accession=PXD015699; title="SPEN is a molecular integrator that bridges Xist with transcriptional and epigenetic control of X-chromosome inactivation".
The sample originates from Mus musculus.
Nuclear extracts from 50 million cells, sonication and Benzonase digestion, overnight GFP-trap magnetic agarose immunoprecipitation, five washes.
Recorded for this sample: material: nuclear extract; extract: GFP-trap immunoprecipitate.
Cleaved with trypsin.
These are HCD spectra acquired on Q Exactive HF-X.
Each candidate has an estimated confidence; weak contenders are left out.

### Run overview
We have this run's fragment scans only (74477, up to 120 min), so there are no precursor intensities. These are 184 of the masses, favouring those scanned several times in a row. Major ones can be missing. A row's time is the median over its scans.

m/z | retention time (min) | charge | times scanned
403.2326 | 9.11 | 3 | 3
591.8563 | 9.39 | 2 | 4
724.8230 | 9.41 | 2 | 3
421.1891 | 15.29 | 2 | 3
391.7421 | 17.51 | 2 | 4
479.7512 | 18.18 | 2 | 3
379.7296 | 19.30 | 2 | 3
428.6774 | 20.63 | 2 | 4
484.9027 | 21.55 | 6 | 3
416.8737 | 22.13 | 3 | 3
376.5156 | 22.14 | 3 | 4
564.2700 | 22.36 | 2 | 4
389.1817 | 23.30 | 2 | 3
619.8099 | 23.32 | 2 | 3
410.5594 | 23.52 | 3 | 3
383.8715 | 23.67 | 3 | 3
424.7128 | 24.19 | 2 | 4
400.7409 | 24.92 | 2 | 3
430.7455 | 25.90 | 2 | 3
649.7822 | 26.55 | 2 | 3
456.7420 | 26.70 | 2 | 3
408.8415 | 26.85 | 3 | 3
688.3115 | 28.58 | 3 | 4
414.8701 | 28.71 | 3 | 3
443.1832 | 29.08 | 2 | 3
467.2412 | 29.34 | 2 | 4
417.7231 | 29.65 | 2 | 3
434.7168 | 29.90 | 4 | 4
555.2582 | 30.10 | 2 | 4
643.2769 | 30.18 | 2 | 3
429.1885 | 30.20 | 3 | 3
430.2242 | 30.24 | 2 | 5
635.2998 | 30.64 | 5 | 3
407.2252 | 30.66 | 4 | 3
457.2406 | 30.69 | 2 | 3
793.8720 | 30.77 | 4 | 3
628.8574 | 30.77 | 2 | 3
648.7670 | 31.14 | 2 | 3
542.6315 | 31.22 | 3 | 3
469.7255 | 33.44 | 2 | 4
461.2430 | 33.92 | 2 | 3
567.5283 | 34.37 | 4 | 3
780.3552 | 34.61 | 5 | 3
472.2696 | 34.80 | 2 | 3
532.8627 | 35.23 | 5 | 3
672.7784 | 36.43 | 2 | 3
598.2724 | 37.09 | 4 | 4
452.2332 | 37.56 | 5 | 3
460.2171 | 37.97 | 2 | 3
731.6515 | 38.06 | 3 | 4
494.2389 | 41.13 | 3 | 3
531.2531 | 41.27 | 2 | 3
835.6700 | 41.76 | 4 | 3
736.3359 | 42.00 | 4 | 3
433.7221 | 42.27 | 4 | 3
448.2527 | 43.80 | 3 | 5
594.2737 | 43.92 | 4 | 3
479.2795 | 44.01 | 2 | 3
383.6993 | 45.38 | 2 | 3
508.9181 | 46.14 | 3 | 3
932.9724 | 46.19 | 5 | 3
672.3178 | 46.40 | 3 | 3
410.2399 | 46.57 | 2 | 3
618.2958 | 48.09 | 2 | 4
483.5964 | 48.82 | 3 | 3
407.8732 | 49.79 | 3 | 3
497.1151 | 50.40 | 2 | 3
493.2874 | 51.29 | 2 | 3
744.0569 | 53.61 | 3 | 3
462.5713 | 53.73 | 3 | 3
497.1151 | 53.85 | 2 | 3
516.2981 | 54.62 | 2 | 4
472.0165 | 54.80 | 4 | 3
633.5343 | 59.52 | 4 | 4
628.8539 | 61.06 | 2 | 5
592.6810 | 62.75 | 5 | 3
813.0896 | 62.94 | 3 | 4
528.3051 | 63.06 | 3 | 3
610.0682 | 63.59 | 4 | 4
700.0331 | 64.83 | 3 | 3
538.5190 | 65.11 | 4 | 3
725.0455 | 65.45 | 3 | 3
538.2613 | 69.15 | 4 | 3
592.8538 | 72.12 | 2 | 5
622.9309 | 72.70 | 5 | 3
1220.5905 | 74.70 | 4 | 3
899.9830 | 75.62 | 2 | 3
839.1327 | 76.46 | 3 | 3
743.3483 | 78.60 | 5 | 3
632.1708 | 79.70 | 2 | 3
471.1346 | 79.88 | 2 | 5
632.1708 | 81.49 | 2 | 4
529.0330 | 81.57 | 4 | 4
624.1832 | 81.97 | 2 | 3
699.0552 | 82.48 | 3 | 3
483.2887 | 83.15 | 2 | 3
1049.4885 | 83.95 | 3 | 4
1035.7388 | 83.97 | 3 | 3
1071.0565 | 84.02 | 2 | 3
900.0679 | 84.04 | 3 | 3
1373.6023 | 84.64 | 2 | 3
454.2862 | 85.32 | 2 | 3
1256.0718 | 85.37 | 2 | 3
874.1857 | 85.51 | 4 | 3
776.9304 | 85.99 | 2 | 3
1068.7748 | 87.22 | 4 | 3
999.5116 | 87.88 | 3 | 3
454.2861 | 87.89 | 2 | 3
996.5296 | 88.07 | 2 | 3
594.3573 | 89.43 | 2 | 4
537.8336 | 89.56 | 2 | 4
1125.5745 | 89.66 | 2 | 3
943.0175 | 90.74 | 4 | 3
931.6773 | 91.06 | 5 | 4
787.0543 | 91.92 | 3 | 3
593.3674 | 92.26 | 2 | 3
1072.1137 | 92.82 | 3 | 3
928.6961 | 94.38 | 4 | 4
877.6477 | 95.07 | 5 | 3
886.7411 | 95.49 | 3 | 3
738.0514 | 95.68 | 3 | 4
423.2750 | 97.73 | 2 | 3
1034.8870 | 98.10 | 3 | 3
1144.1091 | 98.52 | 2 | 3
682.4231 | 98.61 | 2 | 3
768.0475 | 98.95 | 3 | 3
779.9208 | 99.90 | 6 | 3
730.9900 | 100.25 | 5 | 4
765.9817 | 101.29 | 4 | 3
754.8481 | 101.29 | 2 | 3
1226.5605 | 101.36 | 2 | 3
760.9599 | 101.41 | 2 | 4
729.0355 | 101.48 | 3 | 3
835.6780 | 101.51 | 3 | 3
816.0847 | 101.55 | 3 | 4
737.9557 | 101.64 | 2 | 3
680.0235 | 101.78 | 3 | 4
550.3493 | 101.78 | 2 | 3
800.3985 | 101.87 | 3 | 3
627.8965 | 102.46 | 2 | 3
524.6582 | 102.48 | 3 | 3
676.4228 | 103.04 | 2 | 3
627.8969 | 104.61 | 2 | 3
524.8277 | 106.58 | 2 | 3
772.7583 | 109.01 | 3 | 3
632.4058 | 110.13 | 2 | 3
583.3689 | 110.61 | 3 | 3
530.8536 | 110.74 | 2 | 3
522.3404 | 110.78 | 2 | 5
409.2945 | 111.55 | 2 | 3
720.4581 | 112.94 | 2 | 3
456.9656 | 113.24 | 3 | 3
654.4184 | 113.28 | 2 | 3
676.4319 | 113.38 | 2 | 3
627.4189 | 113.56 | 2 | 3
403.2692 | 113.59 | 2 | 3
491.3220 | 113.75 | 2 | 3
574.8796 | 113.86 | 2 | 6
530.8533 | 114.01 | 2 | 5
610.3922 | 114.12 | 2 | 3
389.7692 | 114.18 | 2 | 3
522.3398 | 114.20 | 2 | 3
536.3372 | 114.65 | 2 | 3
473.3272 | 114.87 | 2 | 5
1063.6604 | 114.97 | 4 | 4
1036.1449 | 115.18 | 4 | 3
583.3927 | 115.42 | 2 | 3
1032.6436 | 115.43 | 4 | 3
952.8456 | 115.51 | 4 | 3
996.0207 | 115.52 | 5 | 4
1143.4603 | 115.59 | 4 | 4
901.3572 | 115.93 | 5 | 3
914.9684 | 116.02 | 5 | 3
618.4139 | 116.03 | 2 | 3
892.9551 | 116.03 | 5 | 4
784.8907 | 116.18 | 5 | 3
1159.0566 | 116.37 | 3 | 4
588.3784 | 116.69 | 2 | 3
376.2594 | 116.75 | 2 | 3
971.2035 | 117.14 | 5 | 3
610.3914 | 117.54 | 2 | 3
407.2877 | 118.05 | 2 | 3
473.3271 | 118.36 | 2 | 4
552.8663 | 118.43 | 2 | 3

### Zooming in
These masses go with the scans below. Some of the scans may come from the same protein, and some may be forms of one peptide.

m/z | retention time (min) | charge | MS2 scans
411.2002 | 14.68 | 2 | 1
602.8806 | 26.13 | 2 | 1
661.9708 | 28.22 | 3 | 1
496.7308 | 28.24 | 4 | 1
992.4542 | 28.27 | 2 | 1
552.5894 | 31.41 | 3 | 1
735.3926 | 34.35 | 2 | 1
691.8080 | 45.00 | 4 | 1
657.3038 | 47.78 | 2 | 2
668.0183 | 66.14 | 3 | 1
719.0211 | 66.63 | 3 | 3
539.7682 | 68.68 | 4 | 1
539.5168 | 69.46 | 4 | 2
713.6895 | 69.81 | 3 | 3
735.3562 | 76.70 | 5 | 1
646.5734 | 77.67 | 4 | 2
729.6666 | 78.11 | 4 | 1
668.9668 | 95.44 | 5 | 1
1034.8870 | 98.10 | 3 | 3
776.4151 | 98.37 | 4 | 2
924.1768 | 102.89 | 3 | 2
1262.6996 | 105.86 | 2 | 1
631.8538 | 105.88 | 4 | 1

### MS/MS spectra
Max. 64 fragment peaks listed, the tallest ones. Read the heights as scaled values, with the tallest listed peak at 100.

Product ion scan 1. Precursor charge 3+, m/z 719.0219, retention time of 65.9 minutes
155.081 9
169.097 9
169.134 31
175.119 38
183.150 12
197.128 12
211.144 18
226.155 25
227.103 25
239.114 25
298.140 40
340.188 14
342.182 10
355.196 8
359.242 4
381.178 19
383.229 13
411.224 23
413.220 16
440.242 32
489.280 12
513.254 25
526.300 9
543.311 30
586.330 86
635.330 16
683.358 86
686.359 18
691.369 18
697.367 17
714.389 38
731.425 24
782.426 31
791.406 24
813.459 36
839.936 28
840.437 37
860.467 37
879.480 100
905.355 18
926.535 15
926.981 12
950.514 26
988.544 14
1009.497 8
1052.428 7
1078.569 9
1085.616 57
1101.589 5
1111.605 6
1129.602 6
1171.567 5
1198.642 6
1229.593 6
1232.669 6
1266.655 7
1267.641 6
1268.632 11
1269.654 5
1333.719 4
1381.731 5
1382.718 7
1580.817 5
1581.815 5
Potential peptides:
- HTMM[+15.9949]FSATFPKEIQMLAR	65%
- HTM[+15.9949]MFSATFPKEIQMLAR	35%
The fragments leave the site open.
Annotated peaks, assuming the first:
175.119	y1
359.242	y3
731.425	y6
860.467	y7
1085.616	y9
543.311	y9²⁺
1232.669	y10
1333.719	y11
1009.497	y17²⁺
239.114	b2
714.389	y6-NH3
905.355	b8-H2O
1052.428	b9-H2O
355.196	internal-PKE
Apparently also in the isolation window: IPEAPPGEPLQHPPFAIQAPVGISNHR/4 at m/z 718.13, with b2 211.144, b3 340.188, b4 411.224, y4 513.254, y6 683.358, y7 782.426, y8 879.480, y9 950.514, y10 1078.569, b12 1266.655

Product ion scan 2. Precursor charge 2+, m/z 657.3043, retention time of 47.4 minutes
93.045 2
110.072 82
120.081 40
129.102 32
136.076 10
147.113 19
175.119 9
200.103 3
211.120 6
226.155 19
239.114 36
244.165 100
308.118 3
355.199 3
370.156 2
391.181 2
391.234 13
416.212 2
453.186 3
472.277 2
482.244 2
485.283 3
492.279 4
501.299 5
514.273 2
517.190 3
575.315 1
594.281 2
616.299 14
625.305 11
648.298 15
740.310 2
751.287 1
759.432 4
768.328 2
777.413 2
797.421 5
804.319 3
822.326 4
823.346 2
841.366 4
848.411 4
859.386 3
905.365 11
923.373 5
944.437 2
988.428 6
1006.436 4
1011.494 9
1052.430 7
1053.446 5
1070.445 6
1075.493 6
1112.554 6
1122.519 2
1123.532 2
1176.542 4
Potential peptides:
- HTMM[+15.9949]FSATFPK	95%
Annotated peaks:
147.113	y1
244.165	y2
391.234	y3
492.279	y4
797.421	y7
1075.493	y9
1176.542	y10
239.114	b2
370.156	b3
517.190	b4
751.287	b6
822.326	b7
923.373	b8
1070.445	b9
129.102	y1-H2O
226.155	y2-H2O
1011.494	y9-CH4SO
804.319	b7-H2O
905.365	b8-H2O
453.186	b8-H2O²⁺
1052.430	b9-H2O
211.120	a2
625.305	p-CH4SO²⁺
648.298	p-H2O²⁺
110.072	H immonium
120.081	F immonium

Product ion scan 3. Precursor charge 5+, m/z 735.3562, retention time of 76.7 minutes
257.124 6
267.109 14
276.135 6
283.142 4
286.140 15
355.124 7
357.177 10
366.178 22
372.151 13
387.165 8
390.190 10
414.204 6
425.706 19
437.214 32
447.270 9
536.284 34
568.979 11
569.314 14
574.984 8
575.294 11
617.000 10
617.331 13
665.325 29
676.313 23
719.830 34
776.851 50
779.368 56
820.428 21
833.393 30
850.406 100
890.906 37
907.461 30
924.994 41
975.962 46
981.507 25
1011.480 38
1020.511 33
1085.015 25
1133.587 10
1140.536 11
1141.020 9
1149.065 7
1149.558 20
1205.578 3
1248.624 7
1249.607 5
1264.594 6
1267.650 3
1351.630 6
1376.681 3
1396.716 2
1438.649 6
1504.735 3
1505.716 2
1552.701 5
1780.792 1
Potential peptides:
- [+42.0106]-SHVAVENALGLDQQFAGLDLNSSDNQSGGSTASKGR	99%
Annotated peaks:
447.270	y4
820.428	y9
907.461	y10
1149.558	y12
1264.594	y13
1351.630	y14
676.313	y14²⁺
1438.649	y15
719.830	y15²⁺
1552.701	y16
776.851	y16²⁺
833.393	y17²⁺
1780.792	y18
890.906	y18²⁺
975.962	y20²⁺
1011.480	y21²⁺
1085.015	y22²⁺
267.109	b2
366.178	b3
437.214	b4
536.284	b5
665.325	b6
779.368	b7
390.190	b7²⁺
850.406	b8
425.706	b8²⁺
1020.511	b10
1133.587	b11
1248.624	b12
1376.681	b13
1504.735	b14
1140.536	y23-NH3²⁺
257.124	internal-QQ
276.135	internal-QF
286.140	internal-GLD
357.177	internal-LDQ
372.151	internal-DQQ
387.165	internal-NQSG

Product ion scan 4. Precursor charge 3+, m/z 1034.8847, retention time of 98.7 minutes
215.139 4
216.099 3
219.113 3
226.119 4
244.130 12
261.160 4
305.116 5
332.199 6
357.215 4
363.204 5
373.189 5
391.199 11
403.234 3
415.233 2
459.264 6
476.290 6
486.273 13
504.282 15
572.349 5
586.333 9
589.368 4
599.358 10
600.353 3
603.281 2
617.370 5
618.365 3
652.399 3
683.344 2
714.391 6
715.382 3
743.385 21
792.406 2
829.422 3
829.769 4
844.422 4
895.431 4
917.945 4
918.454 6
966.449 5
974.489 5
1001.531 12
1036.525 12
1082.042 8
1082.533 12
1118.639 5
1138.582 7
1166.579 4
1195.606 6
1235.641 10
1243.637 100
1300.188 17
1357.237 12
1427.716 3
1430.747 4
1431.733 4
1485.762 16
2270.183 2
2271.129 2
Potential peptides:
- TAAFLLPILSQIYADGPGEALRAMKENGR	90%
Annotated peaks:
1485.762	y14
743.385	y14²⁺
917.945	y17²⁺
974.489	y18²⁺
1082.042	y20²⁺
1138.582	y21²⁺
1243.637	y23²⁺
1300.188	y24²⁺
244.130	b3
391.199	b4
504.282	b5
617.370	b6
226.119	b3-H2O
373.189	b4-H2O
486.273	b5-H2O
599.358	b6-H2O
363.204	a4
476.290	a5
589.368	a6
216.099	internal-SQ
219.113	internal-AF
261.160	internal-FL
332.199	internal-AFL
403.234	internal-AAFL
918.454	y17²⁺ isotope

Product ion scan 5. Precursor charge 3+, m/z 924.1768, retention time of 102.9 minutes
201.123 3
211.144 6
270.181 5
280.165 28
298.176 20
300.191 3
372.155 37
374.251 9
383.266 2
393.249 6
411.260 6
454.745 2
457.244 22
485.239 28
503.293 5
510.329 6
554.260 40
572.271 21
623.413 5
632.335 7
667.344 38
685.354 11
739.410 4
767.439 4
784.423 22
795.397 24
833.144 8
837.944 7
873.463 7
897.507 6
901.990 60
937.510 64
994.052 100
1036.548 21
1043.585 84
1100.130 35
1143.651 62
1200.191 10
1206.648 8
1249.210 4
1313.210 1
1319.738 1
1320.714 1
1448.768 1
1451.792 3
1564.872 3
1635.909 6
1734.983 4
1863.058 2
Potential peptides:
- [-17.0265]-QYPISLVLAPTRELAVQIYEEARK	99%
Annotated peaks:
374.251	y3
503.293	y4
632.335	y5
795.397	y6
454.745	y7²⁺
1036.548	y8
1206.648	y10
1319.738	y11
1448.768	y12
901.990	y15²⁺
937.510	y16²⁺
994.052	y17²⁺
1043.585	y18²⁺
1100.130	y19²⁺
1143.651	y20²⁺
1200.191	y21²⁺
372.155	b3
485.239	b4
572.271	b5
685.354	b6
784.423	b7
897.507	b8
1451.792	b13
1564.872	b14
1635.909	b15
1734.983	b16
554.260	b5-H2O
667.344	b6-H2O
457.244	a4
201.123	internal-IS
211.144	internal-PI
280.165	internal-PIS-H2O
298.176	internal-PIS
300.191	internal-SLV
411.260	internal-PISL
510.329	internal-PISLV
623.413	internal-PISLVL

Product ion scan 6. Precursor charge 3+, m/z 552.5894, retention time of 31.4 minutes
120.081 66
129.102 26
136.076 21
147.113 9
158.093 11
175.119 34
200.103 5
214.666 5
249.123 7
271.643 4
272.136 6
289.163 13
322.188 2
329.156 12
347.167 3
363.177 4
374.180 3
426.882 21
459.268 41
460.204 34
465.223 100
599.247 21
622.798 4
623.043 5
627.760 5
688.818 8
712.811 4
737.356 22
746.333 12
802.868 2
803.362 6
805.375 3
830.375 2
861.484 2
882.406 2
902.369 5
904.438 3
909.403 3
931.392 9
Potential peptides:
- FDDRGRGDYDGIGGR	99%
Annotated peaks:
175.119	y1
289.163	y3
459.268	y5
737.356	y7
909.403	y9
426.882	y12³⁺
465.223	y13³⁺
374.180	b6²⁺
460.204	b8²⁺
599.247	b10²⁺
627.760	b11²⁺
712.811	b13²⁺
158.093	y1-NH3
272.136	y3-NH3
688.818	y13-NH3²⁺
746.333	y14-NH3²⁺
902.369	b8-NH3
329.156	internal-DRG
120.081	F immonium
136.076	Y immonium

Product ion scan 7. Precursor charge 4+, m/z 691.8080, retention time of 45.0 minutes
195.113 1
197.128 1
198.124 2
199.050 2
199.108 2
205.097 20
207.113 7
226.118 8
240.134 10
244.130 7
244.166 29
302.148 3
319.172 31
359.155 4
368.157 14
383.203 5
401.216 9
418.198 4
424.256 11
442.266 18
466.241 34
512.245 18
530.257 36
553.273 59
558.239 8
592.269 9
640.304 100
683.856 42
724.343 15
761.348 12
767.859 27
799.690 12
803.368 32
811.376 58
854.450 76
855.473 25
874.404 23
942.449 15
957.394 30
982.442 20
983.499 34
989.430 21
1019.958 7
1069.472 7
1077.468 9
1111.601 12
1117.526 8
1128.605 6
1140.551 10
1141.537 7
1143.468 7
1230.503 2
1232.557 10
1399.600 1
Potential peptides:
- GFYDKDSSGWSSSKDKDAYSSFGSR	99%
Annotated peaks:
319.172	y3
466.241	y4
553.273	y5
640.304	y6
803.368	y7
874.404	y8
989.430	y9
1117.526	y10
1232.557	y11
724.343	y13²⁺
767.859	y14²⁺
512.245	y14³⁺
811.376	y15²⁺
1019.958	y19²⁺
1077.468	y20²⁺
761.348	y21³⁺
799.690	y22³⁺
205.097	b2
368.157	b3
957.394	b9
1143.468	b10
1230.503	b11
302.148	y3-NH3
244.130	internal-DK
359.155	internal-DKD

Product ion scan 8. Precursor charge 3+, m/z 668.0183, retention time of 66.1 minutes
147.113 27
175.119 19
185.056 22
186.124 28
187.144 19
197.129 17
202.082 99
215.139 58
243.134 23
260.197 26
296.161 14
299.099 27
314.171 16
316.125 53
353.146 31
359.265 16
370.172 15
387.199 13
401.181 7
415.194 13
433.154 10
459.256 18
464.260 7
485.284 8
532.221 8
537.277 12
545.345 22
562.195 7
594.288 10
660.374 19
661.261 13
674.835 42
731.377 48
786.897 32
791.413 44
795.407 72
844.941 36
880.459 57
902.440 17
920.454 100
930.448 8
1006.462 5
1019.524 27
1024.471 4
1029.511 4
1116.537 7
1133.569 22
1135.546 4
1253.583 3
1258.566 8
Potential peptides:
- ELAVQIYEEARKFSYR	90%
Annotated peaks:
175.119	y1
464.260	y7²⁺
674.835	y10²⁺
731.377	y11²⁺
795.407	y12²⁺
844.941	y13²⁺
880.459	y14²⁺
243.134	b2
314.171	b3
786.897	y12-NH3²⁺
296.161	b3-H2O
215.139	a2
485.284	internal-EARK
Apparently also in the isolation window: SNNVEMDWVLK/2 at m/z 667.82, with y1 147.113, b2 202.082, y2 260.197, b3 316.125, y3 359.265, b4 415.194, y4 545.345, y5 660.374, y6 791.413, y7 920.454, y8 1019.524, y9 1133.569

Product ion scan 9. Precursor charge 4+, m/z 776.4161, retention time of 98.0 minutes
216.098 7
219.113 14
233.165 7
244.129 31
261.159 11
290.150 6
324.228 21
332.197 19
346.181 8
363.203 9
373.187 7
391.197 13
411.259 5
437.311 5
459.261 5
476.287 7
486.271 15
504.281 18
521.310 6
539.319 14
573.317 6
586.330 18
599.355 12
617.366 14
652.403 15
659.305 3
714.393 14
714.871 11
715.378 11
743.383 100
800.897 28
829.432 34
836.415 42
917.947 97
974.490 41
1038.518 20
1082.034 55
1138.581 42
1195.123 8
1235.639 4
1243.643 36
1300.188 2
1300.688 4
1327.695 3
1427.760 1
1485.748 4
Same neutral mass as scan 4, in a different charge state. Recurring here: that scan's y14, y14²⁺, y17²⁺, y18²⁺, y20²⁺, y21²⁺, y23²⁺ and y24²⁺.
Potential peptides:
- TAAFLLPILSQIYADGPGEALRAMKENGR	99%
Annotated peaks:
346.181	y3
573.317	y10²⁺
714.871	y13²⁺
1485.748	y14
743.383	y14²⁺
800.897	y15²⁺
836.415	y16²⁺
917.947	y17²⁺
974.490	y18²⁺
1038.518	y19²⁺
1082.034	y20²⁺
1138.581	y21²⁺
1195.123	y22²⁺
1243.643	y23²⁺
829.432	y23³⁺
1300.188	y24²⁺
244.129	b3
391.197	b4
504.281	b5
617.366	b6
373.187	b4-H2O
486.271	b5-H2O
599.355	b6-H2O
363.203	a4
476.287	a5
216.098	internal-SQ
219.113	internal-AF
233.165	internal-FL-CO
261.159	internal-FL
290.150	internal-AAF
324.228	internal-LLP
332.197	internal-AFL
411.259	internal-PILS
437.311	internal-LLPI
539.319	internal-PILSQ
652.403	internal-PILSQI
715.378	y13²⁺ isotope
1300.688	y24²⁺ isotope

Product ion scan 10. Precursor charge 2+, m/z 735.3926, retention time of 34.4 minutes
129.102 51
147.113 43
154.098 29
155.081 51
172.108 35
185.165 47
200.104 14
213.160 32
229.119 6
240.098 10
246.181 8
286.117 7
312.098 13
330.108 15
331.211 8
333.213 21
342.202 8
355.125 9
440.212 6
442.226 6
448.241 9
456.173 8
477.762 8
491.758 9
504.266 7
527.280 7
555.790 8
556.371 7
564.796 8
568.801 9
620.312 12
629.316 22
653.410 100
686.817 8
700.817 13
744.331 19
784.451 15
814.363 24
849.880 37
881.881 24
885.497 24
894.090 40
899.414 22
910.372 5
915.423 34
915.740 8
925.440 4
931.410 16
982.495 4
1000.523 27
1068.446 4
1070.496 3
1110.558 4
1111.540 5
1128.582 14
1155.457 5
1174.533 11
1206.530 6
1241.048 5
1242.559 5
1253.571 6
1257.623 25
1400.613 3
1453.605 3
Potential peptides:
- IVEQDTMPPKGVR	99%
Annotated peaks:
331.211	y3
653.410	y6
784.451	y7
885.497	y8
1000.523	y9
1128.582	y10
564.796	y10²⁺
1257.623	y11
629.316	y11²⁺
213.160	b2
342.202	b3
491.758	y9-H2O²⁺
555.790	y10-H2O²⁺
620.312	y11-H2O²⁺
185.165	a2

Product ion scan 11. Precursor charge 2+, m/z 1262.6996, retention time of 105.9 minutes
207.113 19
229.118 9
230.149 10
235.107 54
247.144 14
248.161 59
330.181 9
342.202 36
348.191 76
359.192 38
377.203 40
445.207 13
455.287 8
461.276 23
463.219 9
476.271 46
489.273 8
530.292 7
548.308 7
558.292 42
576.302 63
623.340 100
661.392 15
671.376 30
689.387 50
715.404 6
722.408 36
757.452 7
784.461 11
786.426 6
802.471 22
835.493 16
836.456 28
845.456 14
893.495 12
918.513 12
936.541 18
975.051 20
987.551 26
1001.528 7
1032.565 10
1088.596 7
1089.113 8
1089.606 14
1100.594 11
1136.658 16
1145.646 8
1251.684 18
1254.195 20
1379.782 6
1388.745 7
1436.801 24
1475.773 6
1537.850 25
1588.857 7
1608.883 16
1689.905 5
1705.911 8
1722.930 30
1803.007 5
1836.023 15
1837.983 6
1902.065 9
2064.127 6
Potential peptides:
- SFLLDLLNATGKDSLTLVFVETK	99%
Annotated peaks:
248.161	y2
377.203	y3
476.271	y4
623.340	y5
722.408	y6
835.493	y7
936.541	y8
1136.658	y10
1251.684	y11
1379.782	y12
1436.801	y13
1537.850	y14
1608.883	y15
1722.930	y16
1836.023	y17
918.513	y17²⁺
975.051	y18²⁺
2064.127	y19
1032.565	y19²⁺
1089.113	y20²⁺
1145.646	y21²⁺
235.107	b2
348.191	b3
461.276	b4
576.302	b5
689.387	b6
802.471	b7
987.551	b9
1088.596	b10
1388.745	b13
1475.773	b14
1588.857	b15
1689.905	b16
845.456	b16²⁺
1902.065	b18
230.149	y2-H2O
359.192	y3-H2O
1705.911	y16-NH3
330.181	b3-H2O
558.292	b5-H2O
671.376	b6-H2O
784.461	b7-H2O
786.426	b15-NH3²⁺
836.456	b16-H2O²⁺
207.113	a2
548.308	a5
661.392	a6
1254.195	p-NH3²⁺
229.118	internal-LD
247.144	internal-VF
342.202	internal-LLD
455.287	internal-LLDL
489.273	internal-FLLD
1089.606	y20²⁺ isotope

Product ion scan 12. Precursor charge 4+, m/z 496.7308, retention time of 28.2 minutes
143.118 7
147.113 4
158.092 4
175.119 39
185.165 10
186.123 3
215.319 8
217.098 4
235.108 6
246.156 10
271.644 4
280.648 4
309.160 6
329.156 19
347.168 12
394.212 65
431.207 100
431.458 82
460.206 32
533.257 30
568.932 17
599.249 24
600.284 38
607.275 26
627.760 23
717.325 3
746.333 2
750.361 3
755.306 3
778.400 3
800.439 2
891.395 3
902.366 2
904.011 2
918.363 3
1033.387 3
Against scan 6, the neutral mass is about 328.15 Da heavier. Shared peaks include that scan's b8²⁺, b10²⁺, b11²⁺ and y1.
Potential peptides:
- FDDRGRGDYDGIGGRGDR	90%
Annotated peaks:
175.119	y1
347.168	y3
280.648	y5²⁺
309.160	y6²⁺
394.212	y8²⁺
533.257	y10²⁺
431.207	y16⁴⁺
460.206	b8²⁺
599.249	b10²⁺
627.760	b11²⁺
158.092	y1-NH3
329.156	y3-H2O
271.644	y5-H2O²⁺
600.284	y6-NH3
717.325	y14-NH3²⁺
235.108	a2
431.458	y16⁴⁺ isotope

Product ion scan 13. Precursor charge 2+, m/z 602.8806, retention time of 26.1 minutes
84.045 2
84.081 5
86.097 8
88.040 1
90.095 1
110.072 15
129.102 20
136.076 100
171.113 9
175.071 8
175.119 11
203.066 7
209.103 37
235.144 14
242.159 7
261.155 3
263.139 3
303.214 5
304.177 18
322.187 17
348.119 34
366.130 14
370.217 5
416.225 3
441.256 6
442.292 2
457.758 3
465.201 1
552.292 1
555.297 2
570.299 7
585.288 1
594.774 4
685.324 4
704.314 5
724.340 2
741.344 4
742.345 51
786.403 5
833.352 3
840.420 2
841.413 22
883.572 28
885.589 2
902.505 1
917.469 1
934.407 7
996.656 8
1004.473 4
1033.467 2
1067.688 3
Potential peptides:
- HAIPIIKEKR	99%
Annotated peaks:
175.119	y1
303.214	y2
883.572	y7
442.292	y7²⁺
996.656	y8
1067.688	y9
209.103	b2
322.187	b3
304.177	b3-H2O
84.045	E-H2O immonium
84.081	K-NH3 immonium
86.097	L/I immonium
110.072	H immonium

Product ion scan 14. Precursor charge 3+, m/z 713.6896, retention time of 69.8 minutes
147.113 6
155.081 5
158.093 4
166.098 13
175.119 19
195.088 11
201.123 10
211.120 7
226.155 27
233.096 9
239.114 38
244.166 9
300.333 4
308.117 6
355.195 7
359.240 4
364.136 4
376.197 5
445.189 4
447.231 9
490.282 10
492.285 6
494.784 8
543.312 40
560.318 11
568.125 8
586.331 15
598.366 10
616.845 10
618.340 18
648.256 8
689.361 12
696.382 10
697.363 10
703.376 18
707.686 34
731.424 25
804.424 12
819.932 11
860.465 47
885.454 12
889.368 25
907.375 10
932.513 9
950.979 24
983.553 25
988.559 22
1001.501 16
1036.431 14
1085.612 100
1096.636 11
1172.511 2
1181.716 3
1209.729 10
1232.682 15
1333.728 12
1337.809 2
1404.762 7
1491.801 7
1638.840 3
Potential peptides:
- HTMMFSATFPKEIQMLAR	99%
Annotated peaks:
175.119	y1
359.240	y3
490.282	y4
618.340	y5
731.424	y6
860.465	y7
988.559	y8
494.784	y8²⁺
1085.612	y9
543.312	y9²⁺
1232.682	y10
616.845	y10²⁺
1333.728	y11
1404.762	y12
1491.801	y13
819.932	y14²⁺
885.454	y15²⁺
950.979	y16²⁺
1001.501	y17²⁺
239.114	b2
907.375	b8
158.093	y1-NH3
889.368	b8-H2O
445.189	b8-H2O²⁺
1036.431	b9-H2O
211.120	a2
707.686	p-H2O³⁺
226.155	internal-PK
233.096	internal-TM
355.195	internal-PKE
364.136	internal-TMM
Apparently also in the isolation window: ILREGSVLDILKTPGFASPK/3 at m/z 714.42, with y1 147.113, y2 244.166, y7 703.376, y8 804.424, b9 983.553, b10 1096.636, b12 1337.809

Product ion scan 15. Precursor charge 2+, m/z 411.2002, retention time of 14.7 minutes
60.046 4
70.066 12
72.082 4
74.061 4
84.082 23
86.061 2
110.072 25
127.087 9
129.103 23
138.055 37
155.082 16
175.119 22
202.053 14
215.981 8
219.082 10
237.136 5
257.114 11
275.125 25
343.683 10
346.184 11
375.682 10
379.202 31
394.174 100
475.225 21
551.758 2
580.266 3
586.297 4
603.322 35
Potential peptides:
- AM[+15.9949]KENGR	99%
Annotated peaks:
175.119	y1
346.184	y3
475.225	y4
603.322	y5
375.682	y6²⁺
219.082	b2
586.297	y5-NH3
343.683	y6-CH4SO²⁺
155.082	b2-CH4SO
379.202	p-CH4SO²⁺
84.082	K-NH3 immonium

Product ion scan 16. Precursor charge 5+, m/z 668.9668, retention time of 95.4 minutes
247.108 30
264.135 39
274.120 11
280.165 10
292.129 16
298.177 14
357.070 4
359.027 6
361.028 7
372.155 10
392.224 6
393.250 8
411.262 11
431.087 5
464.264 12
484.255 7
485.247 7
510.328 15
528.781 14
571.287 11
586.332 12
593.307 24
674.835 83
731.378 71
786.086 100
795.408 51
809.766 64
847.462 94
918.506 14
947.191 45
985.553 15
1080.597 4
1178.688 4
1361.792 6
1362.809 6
Against scan 8, the neutral mass is about 1338.76 Da heavier. The peaks in common include scan 8's y7²⁺, y10²⁺, y11²⁺ and y12²⁺.
Potential peptides:
- QYPISLVLAPTRELAVQIYEEARKFSYR	90%
Annotated peaks:
464.264	y7²⁺
528.781	y8²⁺
593.307	y9²⁺
674.835	y10²⁺
731.378	y11²⁺
795.408	y12²⁺
786.086	y19³⁺
809.766	y20³⁺
847.462	y21³⁺
947.191	y24³⁺
292.129	b2
274.120	b2-H2O
372.155	b3-NH3
484.255	b4-H2O
485.247	b4-NH3
571.287	b5-H2O
264.135	a2
280.165	internal-PIS-H2O
298.177	internal-PIS
411.262	internal-PISL
510.328	internal-PISLV

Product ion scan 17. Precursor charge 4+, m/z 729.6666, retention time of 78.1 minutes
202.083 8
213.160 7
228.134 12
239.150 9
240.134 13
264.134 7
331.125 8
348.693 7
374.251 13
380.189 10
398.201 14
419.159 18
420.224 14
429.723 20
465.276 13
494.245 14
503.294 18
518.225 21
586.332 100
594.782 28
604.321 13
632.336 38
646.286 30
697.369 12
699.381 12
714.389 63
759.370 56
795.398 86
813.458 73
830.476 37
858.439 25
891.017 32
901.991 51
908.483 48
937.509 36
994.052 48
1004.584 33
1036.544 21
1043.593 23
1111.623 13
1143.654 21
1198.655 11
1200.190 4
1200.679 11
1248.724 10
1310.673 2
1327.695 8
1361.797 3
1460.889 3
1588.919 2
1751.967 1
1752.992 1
Against scan 5, the neutral mass is about 145.13 Da heavier. The peaks in common include that scan's y6, y8, y15²⁺, y16²⁺, y17²⁺, y18²⁺, y20²⁺ and y21²⁺. Moved by the same mass: scan 5's b6 to 830.476 (b7 here).
Potential peptides:
- KQYPISLVLAPTRELAVQIYEEARK	99%
Annotated peaks:
374.251	y3
503.294	y4
632.336	y5
795.398	y6
398.201	y6²⁺
908.483	y7
1036.544	y8
901.991	y15²⁺
937.509	y16²⁺
994.052	y17²⁺
1043.593	y18²⁺
1143.654	y20²⁺
1200.190	y21²⁺
1248.724	y22²⁺
420.224	b3
830.476	b7
465.276	b8²⁺
891.017	b16²⁺
1004.584	b18²⁺
239.150	b2-H2O
240.134	b2-NH3
699.381	b6-H2O
813.458	b7-NH3
1198.655	b21-NH3²⁺
213.160	internal-LV
228.134	internal-VQ

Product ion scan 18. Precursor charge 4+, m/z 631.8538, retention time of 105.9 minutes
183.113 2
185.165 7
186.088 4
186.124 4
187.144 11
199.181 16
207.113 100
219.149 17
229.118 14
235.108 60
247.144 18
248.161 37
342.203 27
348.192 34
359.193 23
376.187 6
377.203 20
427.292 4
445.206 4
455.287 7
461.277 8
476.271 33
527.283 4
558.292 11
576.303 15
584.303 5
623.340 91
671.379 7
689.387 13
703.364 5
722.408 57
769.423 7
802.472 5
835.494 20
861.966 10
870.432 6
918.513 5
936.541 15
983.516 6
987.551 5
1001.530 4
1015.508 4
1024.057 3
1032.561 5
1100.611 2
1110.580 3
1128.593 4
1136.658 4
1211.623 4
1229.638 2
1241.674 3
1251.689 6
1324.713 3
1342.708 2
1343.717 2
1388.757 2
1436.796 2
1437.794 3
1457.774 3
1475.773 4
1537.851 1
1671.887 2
The same neutral mass as scan 11, at another charge and at about the same time. Shared peaks include that scan's y7, y8, y10, y11, y13, y14, y17²⁺ and y19²⁺.
Potential peptides:
- SFLLDLLNATGKDSLTLVFVETK	99%
Annotated peaks:
248.161	y2
377.203	y3
476.271	y4
623.340	y5
722.408	y6
835.494	y7
936.541	y8
1136.658	y10
1251.689	y11
1436.796	y13
1537.851	y14
769.423	y14²⁺
861.966	y16²⁺
918.513	y17²⁺
1032.561	y19²⁺
235.108	b2
348.192	b3
461.277	b4
576.303	b5
689.387	b6
802.472	b7
987.551	b9
1475.773	b14
359.193	y3-H2O
1024.057	y19-NH3²⁺
558.292	b5-H2O
671.379	b6-H2O
1128.593	b11-NH3
1457.774	b14-H2O
1671.887	b16-H2O
207.113	a2
186.088	internal-NA
186.124	internal-GK
219.149	internal-VF-CO
229.118	internal-LD
247.144	internal-VF
342.203	internal-LLD
376.187	internal-FVE
427.292	internal-LTLV
455.287	internal-LLDL
1437.794	y13 isotope

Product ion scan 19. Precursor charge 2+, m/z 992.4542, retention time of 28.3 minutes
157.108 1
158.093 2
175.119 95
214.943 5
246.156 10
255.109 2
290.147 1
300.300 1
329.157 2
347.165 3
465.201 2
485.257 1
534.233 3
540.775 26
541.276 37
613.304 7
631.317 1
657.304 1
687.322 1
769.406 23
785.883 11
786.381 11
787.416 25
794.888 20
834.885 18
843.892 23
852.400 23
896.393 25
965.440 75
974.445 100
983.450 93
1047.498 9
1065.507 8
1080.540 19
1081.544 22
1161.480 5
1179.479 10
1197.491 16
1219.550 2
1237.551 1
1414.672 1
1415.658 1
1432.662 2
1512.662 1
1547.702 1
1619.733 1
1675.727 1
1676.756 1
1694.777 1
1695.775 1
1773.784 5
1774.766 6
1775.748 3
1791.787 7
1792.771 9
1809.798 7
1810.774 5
Compared with scan 6, the neutral mass is about 328.15 Da heavier. Recurring here: scan 6's y1. Moved by the same mass: scan 6's y5 to 787.416 (y8 here), y7 to 1065.507 (y10 here), y9 to 1237.551 (y12 here).
Potential peptides:
- FDDRGRGDYDGIGGRGDR	90%
Annotated peaks:
175.119	y1
290.147	y2
347.165	y3
787.416	y8
1065.507	y10
1237.551	y12
534.233	b4
1197.491	b10
1694.777	b16
1809.798	b17
157.108	y1-H2O
158.093	y1-NH3
329.157	y3-H2O
485.257	y4-H2O
769.406	y8-H2O
1047.498	y10-H2O
1219.550	y12-H2O
1432.662	y14-H2O
794.888	y15-H2O²⁺
852.400	y16-H2O²⁺
1179.479	b10-H2O
1619.733	b15-H2O
1676.756	b16-H2O
1791.787	b17-H2O
1792.771	b17-NH3
896.393	b17-H2O²⁺
983.450	p-H2O²⁺
1695.775	b16 isotope

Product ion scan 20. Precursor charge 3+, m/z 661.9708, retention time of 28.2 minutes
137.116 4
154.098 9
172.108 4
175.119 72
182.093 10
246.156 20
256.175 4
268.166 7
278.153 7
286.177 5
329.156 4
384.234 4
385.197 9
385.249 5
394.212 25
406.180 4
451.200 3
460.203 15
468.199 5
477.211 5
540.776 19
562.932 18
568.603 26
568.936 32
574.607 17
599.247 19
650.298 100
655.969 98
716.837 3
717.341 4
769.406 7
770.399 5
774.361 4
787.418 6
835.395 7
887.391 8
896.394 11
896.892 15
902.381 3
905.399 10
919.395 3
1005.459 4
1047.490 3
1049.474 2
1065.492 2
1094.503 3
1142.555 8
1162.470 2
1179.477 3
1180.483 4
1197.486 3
The same neutral mass as scan 19, in a different charge state and at about the same time. Recurring here: that scan's b10, y1, y8 and y10.
Potential peptides:
- FDDRGRGDYDGIGGRGDR	60%
- none of these	40%
Annotated peaks:
175.119	y1
787.418	y8
394.212	y8²⁺
1065.492	y10
574.607	y16³⁺
919.395	b8
460.203	b8²⁺
1197.486	b10
599.247	b10²⁺
905.399	b17²⁺
329.156	y3-H2O
769.406	y8-H2O
770.399	y8-NH3
1047.490	y10-H2O
716.837	y14-H2O²⁺
717.341	y14-NH3²⁺
902.381	b8-NH3
451.200	b8-H2O²⁺
1179.477	b10-H2O
1180.483	b10-NH3
896.394	b17-H2O²⁺
896.892	b17-NH3²⁺
655.969	p-H2O³⁺
384.234	internal-IGGR

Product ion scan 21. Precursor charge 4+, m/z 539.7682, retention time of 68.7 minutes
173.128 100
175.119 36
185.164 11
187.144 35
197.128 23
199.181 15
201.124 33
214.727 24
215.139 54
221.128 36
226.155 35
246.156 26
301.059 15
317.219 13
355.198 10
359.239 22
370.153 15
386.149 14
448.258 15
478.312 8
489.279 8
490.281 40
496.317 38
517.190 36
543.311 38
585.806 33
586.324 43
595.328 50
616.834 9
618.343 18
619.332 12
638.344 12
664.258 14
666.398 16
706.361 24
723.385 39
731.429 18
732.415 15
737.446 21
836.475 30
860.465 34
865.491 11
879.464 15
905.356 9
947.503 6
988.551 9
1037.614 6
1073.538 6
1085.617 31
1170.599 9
Potential peptides:
- HTM[+15.9949]MFSATFPKEIQMLAR at M+1	60%
- HTMM[+15.9949]FSATFPKEIQMLAR at M+1	35%
The fragments leave the site open.
Annotated peaks, assuming the first:
175.119	y1
246.156	y2
359.239	y3
490.281	y4
618.343	y5
731.429	y6
860.465	y7
988.551	y8
1085.617	y9
543.311	y9²⁺
386.149	b3
517.190	b4
664.258	b5
905.356	b8-H2O
355.198	internal-PKE

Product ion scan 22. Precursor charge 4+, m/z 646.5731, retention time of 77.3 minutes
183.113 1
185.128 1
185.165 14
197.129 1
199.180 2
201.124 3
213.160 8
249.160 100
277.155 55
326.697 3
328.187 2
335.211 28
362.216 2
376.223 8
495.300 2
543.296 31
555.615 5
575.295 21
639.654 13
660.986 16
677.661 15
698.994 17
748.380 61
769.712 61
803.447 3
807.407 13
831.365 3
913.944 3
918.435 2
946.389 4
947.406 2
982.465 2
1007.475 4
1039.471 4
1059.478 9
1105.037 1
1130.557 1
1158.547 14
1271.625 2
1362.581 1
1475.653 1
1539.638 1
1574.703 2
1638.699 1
Potential peptides:
- YLVLDEADRMLDM[+15.9949]GFEPQIRR	90%
Annotated peaks:
335.211	y5²⁺
575.295	y9²⁺
555.615	y13³⁺
698.994	y17³⁺
769.712	y19³⁺
807.407	y20³⁺
277.155	b2
376.223	b3
326.697	y5-NH3²⁺
543.296	y9-CH4SO²⁺
1039.471	y17-NH3²⁺
249.160	a2
185.165	internal-LV-CO
213.160	internal-LV
328.187	internal-VLD
495.300	internal-PQIR

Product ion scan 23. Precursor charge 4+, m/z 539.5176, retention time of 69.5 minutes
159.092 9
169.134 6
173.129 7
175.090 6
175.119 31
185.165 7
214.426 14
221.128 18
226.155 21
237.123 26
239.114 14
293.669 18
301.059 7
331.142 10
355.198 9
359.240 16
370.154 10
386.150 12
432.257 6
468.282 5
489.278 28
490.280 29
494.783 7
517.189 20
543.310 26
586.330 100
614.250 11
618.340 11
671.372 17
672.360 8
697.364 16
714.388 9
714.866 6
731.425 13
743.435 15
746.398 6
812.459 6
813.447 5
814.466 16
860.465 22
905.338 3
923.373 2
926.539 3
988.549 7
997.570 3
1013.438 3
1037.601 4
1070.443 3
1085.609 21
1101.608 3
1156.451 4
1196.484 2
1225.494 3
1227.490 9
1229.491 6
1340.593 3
Relative to scan 14, the neutral mass is about 15.99 Da heavier. The peaks in common include that scan's y3, y4, y5, y6, y7, y8²⁺, y9 and y9²⁺. Moved by the same mass: scan 14's b8 to 923.373.
Potential peptides:
- HTMM[+15.9949]FSATFPKEIQMLAR	70%
- HTM[+15.9949]MFSATFPKEIQMLAR	30%
The fragments leave the site open.
Annotated peaks, assuming the first:
175.119	y1
359.240	y3
490.280	y4
618.340	y5
731.425	y6
860.465	y7
494.783	y8²⁺
1085.609	y9
543.310	y9²⁺
746.398	y13²⁺
239.114	b2
370.154	b3
517.189	b4
923.373	b8
1070.443	b9
355.198	internal-PKE
468.282	internal-PKEI

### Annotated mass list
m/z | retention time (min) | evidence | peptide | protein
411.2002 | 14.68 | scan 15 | AM[+15.9949]KENGR | Ddx3x (or a close relative)
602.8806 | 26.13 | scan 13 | HAIPIIKEKR | Ddx3x (or a close relative)
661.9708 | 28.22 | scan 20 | FDDRGRGDYDGIGGRGDR (uncertain) | Ddx3x, if the peptide is right
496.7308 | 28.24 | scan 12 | FDDRGRGDYDGIGGRGDR | Ddx3x
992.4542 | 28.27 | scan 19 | FDDRGRGDYDGIGGRGDR | Ddx3x
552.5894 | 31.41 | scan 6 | FDDRGRGDYDGIGGR | Ddx3x
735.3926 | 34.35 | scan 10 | IVEQDTMPPKGVR | Ddx3x (or a close relative)
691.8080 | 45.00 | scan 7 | GFYDKDSSGWSSSKDKDAYSSFGSR | Ddx3x
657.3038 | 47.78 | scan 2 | HTMM[+15.9949]FSATFPK | Ddx3x (or a close relative)
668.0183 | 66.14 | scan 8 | ELAVQIYEEARKFSYR | Ddx3x (or a close relative)
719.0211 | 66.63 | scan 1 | HTMM[+15.9949]FSATFPKEIQMLAR (site uncertain) | Ddx3x (or a close relative)
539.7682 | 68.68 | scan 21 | HTM[+15.9949]MFSATFPKEIQMLAR at M+1 (site uncertain) | Ddx3x (or a close relative)
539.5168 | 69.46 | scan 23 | HTMM[+15.9949]FSATFPKEIQMLAR (site uncertain) | Ddx3x (or a close relative)
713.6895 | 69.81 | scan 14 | HTMMFSATFPKEIQMLAR | Ddx3x (or a close relative)
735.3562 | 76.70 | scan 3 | [+42.0106]-SHVAVENALGLDQQFAGLDLNSSDNQSGGSTASKGR | Ddx3x
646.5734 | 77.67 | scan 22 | YLVLDEADRMLDM[+15.9949]GFEPQIRR | Ddx3x (or a close relative)
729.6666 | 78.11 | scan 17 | KQYPISLVLAPTRELAVQIYEEARK | Ddx3x (or a close relative)
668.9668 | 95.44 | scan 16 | QYPISLVLAPTRELAVQIYEEARKFSYR | Ddx3x (or a close relative)
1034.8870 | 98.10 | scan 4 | TAAFLLPILSQIYADGPGEALRAMKENGR | Ddx3x
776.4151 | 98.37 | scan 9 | TAAFLLPILSQIYADGPGEALRAMKENGR | Ddx3x
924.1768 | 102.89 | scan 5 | [-17.0265]-QYPISLVLAPTRELAVQIYEEARK | Ddx3x (or a close relative)
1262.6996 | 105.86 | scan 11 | SFLLDLLNATGKDSLTLVFVETK | Ddx3x (or a close relative)
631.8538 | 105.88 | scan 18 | SFLLDLLNATGKDSLTLVFVETK | Ddx3x (or a close relative)

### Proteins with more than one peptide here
- Scans 1, 2, 3, 4, 5, 6, 7, 8, 9, 10, 11, 12, 13, 14, 15, 16, 17, 18, 19, 21, 22 and 23: 16 peptides of ATP-dependent RNA helicase DDX3X (Ddx3x, Q62167). These scans cover residues 2-37, 51-75, 96-113, 209-218, 231-259, 264-292, 343-394 and 429-451 of its 662 residues. 11 of the peptides could also come from a close relative. Scan 20 may belong here too.